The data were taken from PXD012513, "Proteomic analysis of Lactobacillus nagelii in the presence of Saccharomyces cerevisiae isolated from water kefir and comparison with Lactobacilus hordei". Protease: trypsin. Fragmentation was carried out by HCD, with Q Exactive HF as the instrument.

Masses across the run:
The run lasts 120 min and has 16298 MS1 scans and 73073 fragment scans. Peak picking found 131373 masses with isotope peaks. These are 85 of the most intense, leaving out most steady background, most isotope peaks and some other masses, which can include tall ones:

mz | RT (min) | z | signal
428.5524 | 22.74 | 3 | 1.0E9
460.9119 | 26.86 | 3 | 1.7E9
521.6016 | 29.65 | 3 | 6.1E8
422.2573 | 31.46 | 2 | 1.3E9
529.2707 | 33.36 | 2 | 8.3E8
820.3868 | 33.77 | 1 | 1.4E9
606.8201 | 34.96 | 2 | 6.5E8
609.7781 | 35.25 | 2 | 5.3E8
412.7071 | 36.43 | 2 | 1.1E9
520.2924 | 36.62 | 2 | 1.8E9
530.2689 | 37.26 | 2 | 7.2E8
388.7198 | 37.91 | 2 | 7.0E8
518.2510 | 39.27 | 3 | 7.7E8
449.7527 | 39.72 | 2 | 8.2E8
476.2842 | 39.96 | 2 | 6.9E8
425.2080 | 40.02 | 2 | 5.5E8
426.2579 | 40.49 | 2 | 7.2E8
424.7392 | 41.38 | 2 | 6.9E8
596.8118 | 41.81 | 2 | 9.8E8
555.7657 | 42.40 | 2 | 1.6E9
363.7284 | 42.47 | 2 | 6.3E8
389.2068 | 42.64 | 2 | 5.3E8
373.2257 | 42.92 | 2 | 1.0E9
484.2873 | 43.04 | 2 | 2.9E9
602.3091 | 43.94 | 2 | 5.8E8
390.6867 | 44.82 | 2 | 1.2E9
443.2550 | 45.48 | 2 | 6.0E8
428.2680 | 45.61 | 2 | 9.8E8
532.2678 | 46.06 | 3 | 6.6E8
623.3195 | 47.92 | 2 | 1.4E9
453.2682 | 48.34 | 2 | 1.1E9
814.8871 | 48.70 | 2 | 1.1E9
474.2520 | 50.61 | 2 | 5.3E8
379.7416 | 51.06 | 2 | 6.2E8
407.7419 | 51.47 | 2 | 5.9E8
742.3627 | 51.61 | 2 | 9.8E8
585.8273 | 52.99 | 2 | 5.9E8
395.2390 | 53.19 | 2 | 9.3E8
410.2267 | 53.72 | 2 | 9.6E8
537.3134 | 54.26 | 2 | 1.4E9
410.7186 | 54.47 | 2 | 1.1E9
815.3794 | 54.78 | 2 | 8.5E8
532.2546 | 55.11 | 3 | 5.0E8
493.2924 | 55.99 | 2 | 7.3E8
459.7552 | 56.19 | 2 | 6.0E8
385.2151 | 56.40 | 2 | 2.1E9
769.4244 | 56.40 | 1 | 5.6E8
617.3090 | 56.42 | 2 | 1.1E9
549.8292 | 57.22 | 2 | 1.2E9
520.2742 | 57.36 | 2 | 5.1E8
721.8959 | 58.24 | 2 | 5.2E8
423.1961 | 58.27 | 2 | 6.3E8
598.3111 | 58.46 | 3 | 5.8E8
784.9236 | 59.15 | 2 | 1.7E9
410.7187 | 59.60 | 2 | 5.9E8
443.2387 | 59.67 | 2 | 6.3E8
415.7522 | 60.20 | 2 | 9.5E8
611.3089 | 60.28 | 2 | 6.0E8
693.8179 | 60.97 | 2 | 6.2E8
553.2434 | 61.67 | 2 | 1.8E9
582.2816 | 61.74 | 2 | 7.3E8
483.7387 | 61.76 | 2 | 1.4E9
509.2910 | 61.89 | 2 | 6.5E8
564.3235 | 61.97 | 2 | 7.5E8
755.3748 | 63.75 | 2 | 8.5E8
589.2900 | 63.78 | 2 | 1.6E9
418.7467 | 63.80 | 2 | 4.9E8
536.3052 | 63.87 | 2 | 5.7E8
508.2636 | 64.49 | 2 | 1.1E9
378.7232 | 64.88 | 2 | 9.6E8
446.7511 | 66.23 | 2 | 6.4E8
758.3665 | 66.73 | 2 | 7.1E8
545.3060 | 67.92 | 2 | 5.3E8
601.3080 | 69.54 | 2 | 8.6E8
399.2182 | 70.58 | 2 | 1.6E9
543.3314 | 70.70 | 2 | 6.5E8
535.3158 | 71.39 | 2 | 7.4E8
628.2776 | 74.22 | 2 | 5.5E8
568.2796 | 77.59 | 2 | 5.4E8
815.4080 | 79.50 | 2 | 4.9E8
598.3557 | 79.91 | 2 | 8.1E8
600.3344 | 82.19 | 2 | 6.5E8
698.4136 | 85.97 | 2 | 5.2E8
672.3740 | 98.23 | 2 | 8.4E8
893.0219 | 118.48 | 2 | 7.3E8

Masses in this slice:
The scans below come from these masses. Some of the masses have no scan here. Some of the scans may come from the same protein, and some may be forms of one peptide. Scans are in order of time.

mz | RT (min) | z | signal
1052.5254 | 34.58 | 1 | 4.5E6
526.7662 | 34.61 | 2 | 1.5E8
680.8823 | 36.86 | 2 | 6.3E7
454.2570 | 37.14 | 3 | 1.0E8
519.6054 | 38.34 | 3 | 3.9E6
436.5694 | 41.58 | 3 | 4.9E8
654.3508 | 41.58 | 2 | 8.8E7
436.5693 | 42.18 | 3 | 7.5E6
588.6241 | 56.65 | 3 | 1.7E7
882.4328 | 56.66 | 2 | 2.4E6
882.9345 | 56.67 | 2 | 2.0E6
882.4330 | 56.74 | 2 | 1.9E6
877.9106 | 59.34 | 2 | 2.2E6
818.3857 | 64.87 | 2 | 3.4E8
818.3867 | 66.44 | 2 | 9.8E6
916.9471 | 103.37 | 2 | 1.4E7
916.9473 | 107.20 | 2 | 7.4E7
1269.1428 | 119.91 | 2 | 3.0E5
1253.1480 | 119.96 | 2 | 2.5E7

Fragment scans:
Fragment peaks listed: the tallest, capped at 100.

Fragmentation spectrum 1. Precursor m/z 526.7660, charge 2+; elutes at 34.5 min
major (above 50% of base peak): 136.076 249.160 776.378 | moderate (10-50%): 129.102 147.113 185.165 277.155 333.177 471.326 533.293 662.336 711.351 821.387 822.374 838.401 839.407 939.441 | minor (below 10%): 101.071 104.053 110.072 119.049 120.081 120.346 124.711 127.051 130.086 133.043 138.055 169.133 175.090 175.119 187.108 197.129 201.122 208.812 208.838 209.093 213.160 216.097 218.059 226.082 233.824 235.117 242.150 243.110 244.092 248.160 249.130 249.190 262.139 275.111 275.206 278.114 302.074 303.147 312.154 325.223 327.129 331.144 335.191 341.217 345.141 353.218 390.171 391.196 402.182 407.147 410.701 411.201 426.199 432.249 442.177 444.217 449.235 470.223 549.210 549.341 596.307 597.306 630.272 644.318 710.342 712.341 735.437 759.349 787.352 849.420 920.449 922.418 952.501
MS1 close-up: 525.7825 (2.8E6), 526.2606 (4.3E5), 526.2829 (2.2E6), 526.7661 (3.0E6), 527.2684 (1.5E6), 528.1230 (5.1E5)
Interpretation: LYNETVADK [almost certain, 99%]
Source protein: Triosephosphate isomerase (tpiA, A0A3S6QSM0, Liquorilactobacillus hordei)
Matched peaks:
147.113,y1
262.139,y2
333.177,y3
432.249,y4
533.293,y5
662.336,y6
776.378,y7
939.441,y8
470.223,y8++
277.155,b2
391.196,b3
129.102,y1-H2O
130.086,y1-NH3
759.349,y7-NH3
922.418,y8-NH3
249.160,a2
201.122,internal TV
216.097,internal NE-CO
226.082,internal NE-H2O
244.092,internal NE
278.114,internal YN
327.129,internal NET-H2O
345.141,internal NET
136.076,imm. Y
Likely interfering peptide: VIQNFNSTK (2+), giving b2 213.160, y2 248.160, y3 335.191, b3 341.217, y4 449.235, y5 596.307, y6 710.342, y7 838.401

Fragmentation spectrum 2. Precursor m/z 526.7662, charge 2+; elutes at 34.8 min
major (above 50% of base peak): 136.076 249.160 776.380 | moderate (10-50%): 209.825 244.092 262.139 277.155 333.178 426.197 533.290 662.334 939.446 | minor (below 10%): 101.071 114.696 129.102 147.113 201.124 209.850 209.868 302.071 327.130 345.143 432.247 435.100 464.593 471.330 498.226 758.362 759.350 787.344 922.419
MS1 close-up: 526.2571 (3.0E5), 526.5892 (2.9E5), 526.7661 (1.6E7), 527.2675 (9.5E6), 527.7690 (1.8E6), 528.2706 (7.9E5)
The same precursor as scan 1 and at about the same time. Shared peaks include that scan's y1, y2, y3, y4, y5, y6, y7 and y8.
Interpretation: LYNETVADK [almost certain, 99%]
Source protein: Triosephosphate isomerase (tpiA, A0A3S6QSM0, Liquorilactobacillus hordei)
Matched peaks:
147.113,y1
262.139,y2
333.178,y3
432.247,y4
533.290,y5
662.334,y6
776.380,y7
939.446,y8
277.155,b2
129.102,y1-H2O
758.362,y7-H2O
759.350,y7-NH3
922.419,y8-NH3
249.160,a2
201.124,internal TV
244.092,internal NE
327.130,internal NET-H2O
345.143,internal NET
136.076,imm. Y

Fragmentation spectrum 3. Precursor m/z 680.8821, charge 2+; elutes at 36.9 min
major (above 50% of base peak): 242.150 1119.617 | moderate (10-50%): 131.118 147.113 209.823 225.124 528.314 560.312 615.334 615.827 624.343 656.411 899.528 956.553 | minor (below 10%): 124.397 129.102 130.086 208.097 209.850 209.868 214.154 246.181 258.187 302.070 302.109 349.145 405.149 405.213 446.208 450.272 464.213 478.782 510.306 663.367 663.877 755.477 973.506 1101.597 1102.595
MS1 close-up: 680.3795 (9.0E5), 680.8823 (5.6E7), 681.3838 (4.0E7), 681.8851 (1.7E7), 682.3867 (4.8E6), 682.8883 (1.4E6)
Interpretation: IQYGGSVKPANVK [almost certain, 99%]
Source protein: Triosephosphate isomerase (tpiA, A0A3S6QSM0, Liquorilactobacillus hordei)
Matched peaks:
147.113,y1
246.181,y2
528.314,y5
656.411,y6
755.477,y7
899.528,y9
450.272,y9++
956.553,y10
478.782,y10++
1119.617,y11
560.312,y11++
624.343,y12++
242.150,b2
405.213,b3
129.102,y1-H2O
130.086,y1-NH3
1101.597,y11-H2O
1102.595,y11-NH3
615.334,y12-H2O++
615.827,y12-NH3++
225.124,b2-NH3
214.154,a2

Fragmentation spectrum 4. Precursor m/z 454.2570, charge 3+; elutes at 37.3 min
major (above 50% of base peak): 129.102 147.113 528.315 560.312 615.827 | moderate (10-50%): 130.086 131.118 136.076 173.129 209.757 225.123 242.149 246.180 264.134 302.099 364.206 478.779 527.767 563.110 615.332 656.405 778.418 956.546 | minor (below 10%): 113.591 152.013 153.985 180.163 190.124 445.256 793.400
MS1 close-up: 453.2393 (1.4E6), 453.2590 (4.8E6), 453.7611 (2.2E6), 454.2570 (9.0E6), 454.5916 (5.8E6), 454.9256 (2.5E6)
The same neutral mass as scan 3, at another charge and at about the same time. Recurring here: scan 3's b2, y1, y2, y5, y6, y10, y10++ and y11++.
Interpretation: IQYGGSVKPANVK [almost certain, 99%]
Source protein: Triosephosphate isomerase (tpiA, A0A3S6QSM0, Liquorilactobacillus hordei)
Matched peaks:
147.113,y1
246.180,y2
528.315,y5
656.405,y6
956.546,y10
478.779,y10++
560.312,y11++
242.149,b2
129.102,y1-H2O
130.086,y1-NH3
615.332,y12-H2O++
615.827,y12-NH3++
225.123,b2-NH3
136.076,imm. Y

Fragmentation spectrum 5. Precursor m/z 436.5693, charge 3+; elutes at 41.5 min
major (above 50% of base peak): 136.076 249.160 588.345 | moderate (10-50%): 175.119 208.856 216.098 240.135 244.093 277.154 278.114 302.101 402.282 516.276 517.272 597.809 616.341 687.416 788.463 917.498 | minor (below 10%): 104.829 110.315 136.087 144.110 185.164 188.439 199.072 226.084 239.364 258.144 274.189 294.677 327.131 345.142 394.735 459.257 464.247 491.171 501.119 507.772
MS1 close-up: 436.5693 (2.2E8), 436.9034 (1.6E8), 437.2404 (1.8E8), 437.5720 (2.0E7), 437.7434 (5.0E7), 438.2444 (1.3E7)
Against scan 2, this peptide measures about 255.17 Da heavier. The peaks in common include scan 2's b2. Shifted by that mass: that scan's y1 to 402.282 (y3 here), y3 to 588.345 (y5 here), y4 to 687.416 (y6 here), y5 to 788.463 (y7 here), y6 to 917.498 (y8 here).
Interpretation: LYNETVADKVR [almost certain, 99%]
Source protein: Triosephosphate isomerase (tpiA, A0A3S6QSM0, Liquorilactobacillus hordei)
Matched peaks:
175.119,y1
274.189,y2
402.282,y3
588.345,y5
294.677,y5++
687.416,y6
788.463,y7
394.735,y7++
917.498,y8
459.257,y8++
516.276,y9++
597.809,y10++
277.154,b2
249.160,a2
216.098,internal NE-CO
226.084,internal NE-H2O
244.093,internal NE
278.114,internal YN
327.131,internal NET-H2O
345.142,internal NET
136.076,imm. Y

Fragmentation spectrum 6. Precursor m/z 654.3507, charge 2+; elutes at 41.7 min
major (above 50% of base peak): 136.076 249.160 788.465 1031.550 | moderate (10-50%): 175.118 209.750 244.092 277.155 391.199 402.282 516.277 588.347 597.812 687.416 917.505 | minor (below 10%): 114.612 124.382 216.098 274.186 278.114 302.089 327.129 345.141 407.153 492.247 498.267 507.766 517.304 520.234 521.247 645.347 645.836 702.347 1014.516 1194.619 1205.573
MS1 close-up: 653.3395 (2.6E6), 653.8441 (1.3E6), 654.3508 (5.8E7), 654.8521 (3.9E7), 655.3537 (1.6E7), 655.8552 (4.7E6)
Same neutral mass as scan 5, at another charge and at about the same time. Recurring here: that scan's y2, y3, y5, y6, y7, y8, y9++ and y10++.
Interpretation: LYNETVADKVR [almost certain, 99%]
Source protein: Triosephosphate isomerase (tpiA, A0A3S6QSM0, Liquorilactobacillus hordei)
Matched peaks:
175.118,y1
274.186,y2
402.282,y3
517.304,y4
588.347,y5
687.416,y6
788.465,y7
917.505,y8
1031.550,y9
516.277,y9++
1194.619,y10
597.812,y10++
277.155,b2
391.199,b3
520.234,b4
1014.516,y9-NH3
507.766,y9-NH3++
702.347,b6-H2O
249.160,a2
492.247,a4
645.347,precursor-H2O++
645.836,precursor-NH3++
216.098,internal NE-CO
244.092,internal NE
278.114,internal YN
327.129,internal NET-H2O
345.141,internal NET
136.076,imm. Y

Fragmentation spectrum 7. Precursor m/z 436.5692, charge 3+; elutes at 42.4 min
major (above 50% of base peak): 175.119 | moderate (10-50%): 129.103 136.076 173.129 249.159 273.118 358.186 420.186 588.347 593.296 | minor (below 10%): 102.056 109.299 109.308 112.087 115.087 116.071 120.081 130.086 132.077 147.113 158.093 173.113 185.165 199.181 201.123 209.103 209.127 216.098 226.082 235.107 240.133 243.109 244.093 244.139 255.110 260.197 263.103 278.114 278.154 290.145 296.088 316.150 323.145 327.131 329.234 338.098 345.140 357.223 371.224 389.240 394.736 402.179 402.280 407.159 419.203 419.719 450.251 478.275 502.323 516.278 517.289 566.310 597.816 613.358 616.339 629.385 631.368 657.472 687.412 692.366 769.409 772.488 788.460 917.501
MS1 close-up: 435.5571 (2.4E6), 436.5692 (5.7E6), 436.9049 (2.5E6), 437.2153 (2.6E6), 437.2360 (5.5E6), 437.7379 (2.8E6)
Same precursor as scan 5. Recurring here: that scan's y3, y5, y6, y7, y7++, y8, y9++ and y10++.
Interpretation: LYNETVADKVR [highly likely, 95%]
Source protein: Triosephosphate isomerase (tpiA, A0A3S6QSM0, Liquorilactobacillus hordei)
Matched peaks:
175.119,y1
402.280,y3
588.347,y5
687.412,y6
788.460,y7
394.736,y7++
917.501,y8
516.278,y9++
597.816,y10++
158.093,y1-NH3
450.251,y8-H2O++
249.159,a2
173.129,internal TV-CO
201.123,internal TV
216.098,internal NE-CO
226.082,internal NE-H2O
244.093,internal NE
278.114,internal YN
327.131,internal NET-H2O
345.140,internal NET
407.159,internal YNE
102.056,imm. E
112.087,imm. R-NH3
136.076,imm. Y

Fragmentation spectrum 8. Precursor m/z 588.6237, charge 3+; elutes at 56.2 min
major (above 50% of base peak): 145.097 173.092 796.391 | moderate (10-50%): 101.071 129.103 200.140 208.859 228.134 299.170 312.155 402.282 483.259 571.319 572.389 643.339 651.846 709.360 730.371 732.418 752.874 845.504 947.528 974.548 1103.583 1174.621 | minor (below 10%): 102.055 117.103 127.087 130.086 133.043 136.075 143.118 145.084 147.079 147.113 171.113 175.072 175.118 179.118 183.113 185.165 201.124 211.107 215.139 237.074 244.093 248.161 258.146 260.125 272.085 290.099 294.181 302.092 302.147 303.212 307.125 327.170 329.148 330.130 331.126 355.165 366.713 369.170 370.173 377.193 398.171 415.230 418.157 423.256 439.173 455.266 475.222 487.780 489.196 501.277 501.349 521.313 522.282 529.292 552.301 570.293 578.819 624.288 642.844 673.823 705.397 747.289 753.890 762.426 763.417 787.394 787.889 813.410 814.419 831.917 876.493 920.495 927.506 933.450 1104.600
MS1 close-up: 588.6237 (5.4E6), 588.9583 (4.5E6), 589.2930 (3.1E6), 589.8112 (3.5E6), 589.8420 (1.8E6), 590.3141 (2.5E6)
Interpretation: TASSDQAEEIC[Carbamidomethyl]AVVRK [almost certain, 99%]
Source protein: Triosephosphate isomerase (tpiA, A0A3S6QSM0, Liquorilactobacillus hordei)
Matched peaks:
147.113,y1
303.212,y2
402.282,y3
501.349,y4
572.389,y5
732.418,y6
366.713,y6++
845.504,y7
423.256,y7++
974.548,y8
487.780,y8++
1103.583,y9
552.301,y9++
1174.621,y10
651.846,y11++
709.360,y12++
752.874,y13++
796.391,y14++
831.917,y15++
173.092,b2
260.125,b3
129.103,y1-H2O
130.086,y1-NH3
578.819,y10-H2O++
642.844,y11-H2O++
643.339,y11-NH3++
787.394,y14-H2O++
329.148,b4-H2O
145.097,a2
143.118,internal AV-CO
171.113,internal AV
175.072,internal SS
244.093,internal DQ
272.085,internal SSD-H2O
290.099,internal SSD
330.130,internal AEE
331.126,internal SDQ
418.157,internal SSDQ
101.071,imm. Q
102.055,imm. E
133.043,imm. C(cam)

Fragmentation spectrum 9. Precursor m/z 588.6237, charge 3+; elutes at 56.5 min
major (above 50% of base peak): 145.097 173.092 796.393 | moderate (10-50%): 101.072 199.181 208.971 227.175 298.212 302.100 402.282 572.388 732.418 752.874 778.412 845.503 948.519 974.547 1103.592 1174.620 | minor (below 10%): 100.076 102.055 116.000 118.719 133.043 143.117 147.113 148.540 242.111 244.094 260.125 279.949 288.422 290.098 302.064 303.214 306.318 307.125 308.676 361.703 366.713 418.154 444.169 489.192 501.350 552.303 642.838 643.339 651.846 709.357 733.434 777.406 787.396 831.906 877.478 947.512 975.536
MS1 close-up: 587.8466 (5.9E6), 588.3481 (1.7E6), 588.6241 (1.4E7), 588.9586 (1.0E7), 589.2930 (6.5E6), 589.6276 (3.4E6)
Same precursor as scan 8 and at about the same time. The peaks in common include scan 8's y9, y9++, y10, y11++, y12++, y13++, y14++ and y15++.
Interpretation: TASSDQAEEIC[Carbamidomethyl]AVVRK [almost certain, 99%]
Source protein: Triosephosphate isomerase (tpiA, A0A3S6QSM0, Liquorilactobacillus hordei)
Matched peaks:
147.113,y1
303.214,y2
402.282,y3
501.350,y4
572.388,y5
732.418,y6
366.713,y6++
845.503,y7
974.547,y8
1103.592,y9
552.303,y9++
1174.620,y10
651.846,y11++
709.357,y12++
752.874,y13++
796.393,y14++
831.906,y15++
173.092,b2
260.125,b3
642.838,y11-H2O++
643.339,y11-NH3++
787.396,y14-H2O++
242.111,b3-H2O
444.169,b5-H2O
145.097,a2
244.094,internal DQ
290.098,internal SSD
418.154,internal SSDQ
101.072,imm. Q
102.055,imm. E
133.043,imm. C(cam)

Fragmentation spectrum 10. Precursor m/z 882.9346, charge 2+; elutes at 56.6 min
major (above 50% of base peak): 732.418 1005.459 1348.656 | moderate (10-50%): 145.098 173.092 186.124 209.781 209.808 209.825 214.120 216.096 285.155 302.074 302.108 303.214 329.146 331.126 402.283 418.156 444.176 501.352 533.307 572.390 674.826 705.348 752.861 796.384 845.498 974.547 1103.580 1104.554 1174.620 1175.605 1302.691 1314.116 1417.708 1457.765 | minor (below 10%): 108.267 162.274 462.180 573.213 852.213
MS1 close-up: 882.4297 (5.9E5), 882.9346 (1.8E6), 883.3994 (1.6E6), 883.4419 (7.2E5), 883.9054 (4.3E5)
Interpretation: TASSDQAEEIC[Carbamidomethyl]AVVRK as its M+1 isotope [almost certain, 99%]
Source protein: Triosephosphate isomerase (tpiA, A0A3S6QSM0, Liquorilactobacillus hordei)
Matched peaks:
303.214,y2
402.283,y3
501.352,y4
572.390,y5
732.418,y6
845.498,y7
974.547,y8
1103.580,y9
1174.620,y10
1302.691,y11
1417.708,y12
752.861,y13++
796.384,y14++
173.092,b2
462.180,b5
329.146,b4-H2O
444.176,b5-H2O
573.213,b6-NH3
145.098,a2
331.126,internal SDQ
418.156,internal SSDQ

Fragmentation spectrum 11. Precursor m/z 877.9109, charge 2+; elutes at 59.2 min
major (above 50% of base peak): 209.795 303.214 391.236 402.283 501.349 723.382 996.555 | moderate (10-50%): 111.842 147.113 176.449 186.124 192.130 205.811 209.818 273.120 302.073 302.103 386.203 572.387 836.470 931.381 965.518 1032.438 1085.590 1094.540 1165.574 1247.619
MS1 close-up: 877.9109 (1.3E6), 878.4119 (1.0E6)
Compared with scan 8, the neutral mass is about 9.04 Da lighter. Shared peaks include that scan's y1, y2, y3, y4 and y5. Shifted by that mass: that scan's y6 to 723.382, y7 to 836.470, y8 to 965.518, y9 to 1094.540, y10 to 1165.574.
Interpretation: TASSDQAEEIC[Trioxidation]AVVRK [highly likely, 90%]
Source protein: Triosephosphate isomerase (tpiA, A0A3S6QSM0, Liquorilactobacillus hordei)
Matched peaks:
147.113,y1
303.214,y2
402.283,y3
501.349,y4
572.387,y5
723.382,y6
836.470,y7
965.518,y8
1094.540,y9
1165.574,y10
1032.438,b10

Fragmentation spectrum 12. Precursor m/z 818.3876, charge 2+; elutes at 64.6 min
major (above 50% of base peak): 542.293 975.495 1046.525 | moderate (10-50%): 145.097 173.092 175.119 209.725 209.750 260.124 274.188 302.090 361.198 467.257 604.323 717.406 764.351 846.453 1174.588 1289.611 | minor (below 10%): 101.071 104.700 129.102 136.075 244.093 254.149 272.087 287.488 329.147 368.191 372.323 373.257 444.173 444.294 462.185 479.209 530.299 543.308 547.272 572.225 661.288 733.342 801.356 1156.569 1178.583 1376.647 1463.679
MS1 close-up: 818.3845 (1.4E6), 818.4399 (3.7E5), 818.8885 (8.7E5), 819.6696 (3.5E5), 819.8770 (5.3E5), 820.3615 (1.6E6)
Against scan 8, this peptide measures about 128.09 Da lighter. The peaks in common include that scan's b2 and b3. Shifted by that mass: scan 8's y2 to 175.119 (y1 here), y3 to 274.188 (y2 here), y4 to 373.257 (y3 here), y5 to 444.294 (y4 here), y6 to 604.323 (y5 here).
Interpretation: TASSDQAEEIC[Carbamidomethyl]AVVR [almost certain, 99%]
Source protein: Triosephosphate isomerase (tpiA, A0A3S6QSM0, Liquorilactobacillus hordei)
Matched peaks:
175.119,y1
274.188,y2
373.257,y3
444.294,y4
604.323,y5
717.406,y6
846.453,y7
975.495,y8
1046.525,y9
1174.588,y10
1289.611,y11
1376.647,y12
1463.679,y13
173.092,b2
260.124,b3
462.185,b5
661.288,b7
1156.569,y10-H2O
329.147,b4-H2O
444.173,b5-H2O
572.225,b6-H2O
145.097,a2
244.093,internal DQ
101.071,imm. Q

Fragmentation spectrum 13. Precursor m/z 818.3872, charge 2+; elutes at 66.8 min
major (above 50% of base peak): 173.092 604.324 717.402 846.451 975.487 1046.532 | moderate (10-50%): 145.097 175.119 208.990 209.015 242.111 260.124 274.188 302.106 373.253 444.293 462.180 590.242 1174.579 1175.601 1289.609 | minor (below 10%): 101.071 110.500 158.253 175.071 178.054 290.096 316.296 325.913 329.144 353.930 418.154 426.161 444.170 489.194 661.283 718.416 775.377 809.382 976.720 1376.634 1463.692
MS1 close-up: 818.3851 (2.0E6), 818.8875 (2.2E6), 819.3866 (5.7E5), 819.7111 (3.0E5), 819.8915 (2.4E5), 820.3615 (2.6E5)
The same precursor as scan 12, but 2 min later. The peaks in common include that scan's y6, y7, y8, y9, y10, y11, y12 and y13.
Interpretation: TASSDQAEEIC[Carbamidomethyl]AVVR [almost certain, 99%]
Source protein: Triosephosphate isomerase (tpiA, A0A3S6QSM0, Liquorilactobacillus hordei)
Matched peaks:
175.119,y1
274.188,y2
373.253,y3
444.293,y4
604.324,y5
717.402,y6
846.451,y7
975.487,y8
1046.532,y9
1174.579,y10
1289.609,y11
1376.634,y12
1463.692,y13
173.092,b2
260.124,b3
462.180,b5
590.242,b6
661.283,b7
242.111,b3-H2O
329.144,b4-H2O
444.170,b5-H2O
145.097,a2
809.382,precursor-H2O++
175.071,internal SS
290.096,internal SSD
418.154,internal SSDQ
101.071,imm. Q

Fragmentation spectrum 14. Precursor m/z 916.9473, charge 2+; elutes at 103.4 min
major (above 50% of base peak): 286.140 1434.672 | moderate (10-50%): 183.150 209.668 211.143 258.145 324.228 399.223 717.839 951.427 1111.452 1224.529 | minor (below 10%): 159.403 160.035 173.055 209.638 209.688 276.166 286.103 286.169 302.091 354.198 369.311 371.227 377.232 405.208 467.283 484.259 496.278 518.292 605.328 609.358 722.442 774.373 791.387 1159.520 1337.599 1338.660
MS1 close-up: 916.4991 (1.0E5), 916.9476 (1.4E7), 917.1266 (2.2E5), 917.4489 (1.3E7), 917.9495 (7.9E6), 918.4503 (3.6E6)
Interpretation: N[Deamidated]GLLPIIC[Carbamidomethyl]C[Carbamidomethyl]GESLETR [almost certain, 98%]
Source protein: Triosephosphate isomerase (tpiA, A0A3S6QSM0, Liquorilactobacillus hordei)
Matched peaks:
276.166,y2
405.208,y3
518.292,y4
605.328,y5
791.387,y7
951.427,y8
1111.452,y9
1224.529,y10
1434.672,y12
717.839,y12++
774.373,y13++
173.055,b2
286.140,b3
399.223,b4
496.278,b5
609.358,b6
722.442,b7
258.145,a3
371.227,a4
183.150,internal LP-CO
211.143,internal LP
324.228,internal LLP
484.259,internal PIIC[Carbamidomethyl]

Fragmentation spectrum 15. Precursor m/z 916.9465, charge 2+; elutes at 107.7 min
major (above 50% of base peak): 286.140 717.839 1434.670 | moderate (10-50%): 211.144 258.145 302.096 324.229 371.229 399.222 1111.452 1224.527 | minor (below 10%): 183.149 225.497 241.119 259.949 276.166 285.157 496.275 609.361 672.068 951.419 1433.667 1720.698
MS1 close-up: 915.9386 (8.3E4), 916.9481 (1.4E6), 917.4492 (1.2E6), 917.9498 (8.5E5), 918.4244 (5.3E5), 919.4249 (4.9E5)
Same precursor as scan 14, but 4 min later. Recurring here: that scan's b5, b6, y2, y8, y9, y10, y12 and y12++.
Interpretation: N[Deamidated]GLLPIIC[Carbamidomethyl]C[Carbamidomethyl]GESLETR [highly likely, 85%]; alternatively anything else [less likely, 15%]
Source protein: Triosephosphate isomerase (tpiA, A0A3S6QSM0, Liquorilactobacillus hordei)
Matched peaks:
276.166,y2
951.419,y8
1111.452,y9
1224.527,y10
1434.670,y12
717.839,y12++
286.140,b3
399.222,b4
496.275,b5
609.361,b6
258.145,a3
371.229,a4
183.149,internal LP-CO
211.144,internal LP
324.229,internal LLP

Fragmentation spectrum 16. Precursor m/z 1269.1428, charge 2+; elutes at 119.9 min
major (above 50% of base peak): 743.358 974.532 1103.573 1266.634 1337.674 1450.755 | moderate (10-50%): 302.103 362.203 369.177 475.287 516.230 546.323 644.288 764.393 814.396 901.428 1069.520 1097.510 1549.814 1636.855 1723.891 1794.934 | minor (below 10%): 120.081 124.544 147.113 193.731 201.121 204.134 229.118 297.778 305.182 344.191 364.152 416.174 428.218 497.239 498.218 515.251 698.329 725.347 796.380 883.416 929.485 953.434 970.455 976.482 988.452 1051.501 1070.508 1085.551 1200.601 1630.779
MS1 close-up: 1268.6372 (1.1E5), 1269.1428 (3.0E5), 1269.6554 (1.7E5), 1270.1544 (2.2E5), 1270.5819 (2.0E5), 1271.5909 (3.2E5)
Interpretation: DLSAEQVASSVIAYEPIW[Dioxidation]AIGTGK [highly likely, 90%]
Source protein: Triosephosphate isomerase (tpiA, A0A3S6QSM0, Liquorilactobacillus hordei)
Matched peaks:
147.113,y1
204.134,y2
305.182,y3
362.203,y4
475.287,y5
546.323,y6
764.393,y7
974.532,y9
1103.573,y10
1266.634,y11
1337.674,y12
1450.755,y13
1549.814,y14
1636.855,y15
1723.891,y16
1794.934,y17
229.118,b2
516.230,b5
644.288,b6
743.358,b7
814.396,b8
901.428,b9
988.452,b10
1200.601,b12
344.191,y4-H2O
369.177,b4-H2O
498.218,b5-H2O
725.347,b7-H2O
796.380,b8-H2O
883.416,b9-H2O
970.455,b10-H2O
1069.520,b11-H2O
1070.508,b11-NH3
201.121,a2
364.152,internal AYE
416.174,internal SAEQ

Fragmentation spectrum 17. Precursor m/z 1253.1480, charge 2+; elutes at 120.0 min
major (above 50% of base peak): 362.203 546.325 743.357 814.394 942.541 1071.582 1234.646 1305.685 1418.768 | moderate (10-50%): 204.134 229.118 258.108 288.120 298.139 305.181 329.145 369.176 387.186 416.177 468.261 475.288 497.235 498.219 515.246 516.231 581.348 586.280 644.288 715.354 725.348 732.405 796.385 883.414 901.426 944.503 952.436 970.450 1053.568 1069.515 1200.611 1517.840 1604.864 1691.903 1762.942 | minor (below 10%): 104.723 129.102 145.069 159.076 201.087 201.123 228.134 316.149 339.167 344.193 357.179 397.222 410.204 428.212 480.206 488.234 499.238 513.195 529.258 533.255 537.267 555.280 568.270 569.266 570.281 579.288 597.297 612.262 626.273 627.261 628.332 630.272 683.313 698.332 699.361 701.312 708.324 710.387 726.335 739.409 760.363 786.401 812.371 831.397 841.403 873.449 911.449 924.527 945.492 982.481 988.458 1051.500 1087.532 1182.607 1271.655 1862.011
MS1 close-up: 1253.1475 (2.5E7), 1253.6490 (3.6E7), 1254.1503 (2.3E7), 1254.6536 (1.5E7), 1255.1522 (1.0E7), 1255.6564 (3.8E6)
Against scan 16, the neutral mass is about 31.99 Da lighter. The peaks in common include that scan's b9, b10, b12, y2, y3, y4, y5 and y6. Shifted by that mass: that scan's y7 to 732.405, y9 to 942.541, y10 to 1071.582, y11 to 1234.646, y12 to 1305.685.
Interpretation: DLSAEQVASSVIAYEPIWAIGTGK [almost certain, 99%]
Source protein: Triosephosphate isomerase (tpiA, A0A3S6QSM0, Liquorilactobacillus hordei)
Matched peaks:
204.134,y2
305.181,y3
362.203,y4
475.288,y5
546.325,y6
732.405,y7
942.541,y9
1071.582,y10
1234.646,y11
1305.685,y12
1418.768,y13
1517.840,y14
1604.864,y15
1691.903,y16
1762.942,y17
1862.011,y18
229.118,b2
316.149,b3
387.186,b4
516.231,b5
644.288,b6
743.357,b7
814.394,b8
901.426,b9
988.458,b10
1087.532,b11
1200.611,b12
1271.655,b13
129.102,y1-H2O
344.193,y4-H2O
924.527,y9-H2O
1053.568,y10-H2O
298.139,b3-H2O
369.176,b4-H2O
498.219,b5-H2O
626.273,b6-H2O
627.261,b6-NH3
725.348,b7-H2O
726.335,b7-NH3
796.385,b8-H2O
883.414,b9-H2O
970.450,b10-H2O
1069.515,b11-H2O
1182.607,b12-H2O
201.123,a2
488.234,a5
786.401,a8
159.076,internal SA
201.087,internal AE
228.134,internal QV
258.108,internal EQ
288.120,internal SAE
329.145,internal AEQ
339.167,internal EQV-H2O
357.179,internal EQV
397.222,internal PIW
416.177,internal SAEQ
428.212,internal AEQV
468.261,internal PIWA
581.348,internal PIWAI

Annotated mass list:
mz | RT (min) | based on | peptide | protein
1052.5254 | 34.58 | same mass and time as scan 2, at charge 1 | LYNETVADK | tpiA
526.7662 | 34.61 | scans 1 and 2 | LYNETVADK | tpiA
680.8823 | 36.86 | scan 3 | IQYGGSVKPANVK | tpiA
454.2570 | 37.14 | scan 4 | IQYGGSVKPANVK | tpiA
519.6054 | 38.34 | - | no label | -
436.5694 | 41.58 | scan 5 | LYNETVADKVR | tpiA
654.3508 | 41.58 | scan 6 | LYNETVADKVR | tpiA
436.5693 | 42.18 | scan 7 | LYNETVADKVR | tpiA
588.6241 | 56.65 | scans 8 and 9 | TASSDQAEEIC[Carbamidomethyl]AVVRK | tpiA
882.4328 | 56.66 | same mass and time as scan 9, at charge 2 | TASSDQAEEIC[Carbamidomethyl]AVVRK | tpiA
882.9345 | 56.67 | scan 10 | TASSDQAEEIC[Carbamidomethyl]AVVRK as its M+1 isotope | tpiA
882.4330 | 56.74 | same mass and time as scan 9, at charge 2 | TASSDQAEEIC[Carbamidomethyl]AVVRK | tpiA
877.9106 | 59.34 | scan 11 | TASSDQAEEIC[Trioxidation]AVVRK | tpiA
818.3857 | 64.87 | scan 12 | TASSDQAEEIC[Carbamidomethyl]AVVR | tpiA
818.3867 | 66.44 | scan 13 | TASSDQAEEIC[Carbamidomethyl]AVVR | tpiA
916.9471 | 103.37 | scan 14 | N[Deamidated]GLLPIIC[Carbamidomethyl]C[Carbamidomethyl]GESLETR | tpiA
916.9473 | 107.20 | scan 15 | N[Deamidated]GLLPIIC[Carbamidomethyl]C[Carbamidomethyl]GESLETR | tpiA
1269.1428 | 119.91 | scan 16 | DLSAEQVASSVIAYEPIW[Dioxidation]AIGTGK | tpiA
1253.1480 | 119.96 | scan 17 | DLSAEQVASSVIAYEPIWAIGTGK | tpiA

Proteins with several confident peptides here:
- Scans 1, 2, 3, 4, 5, 6, 7, 8, 9, 10, 11, 12, 13, 14, 15, 16 and 17: 7 peptides of Triosephosphate isomerase (tpiA, A0A3S6QSM0, Liquorilactobacillus hordei). These scans cover residues 119-134, 153-192 and 197-220 of its 251 residues.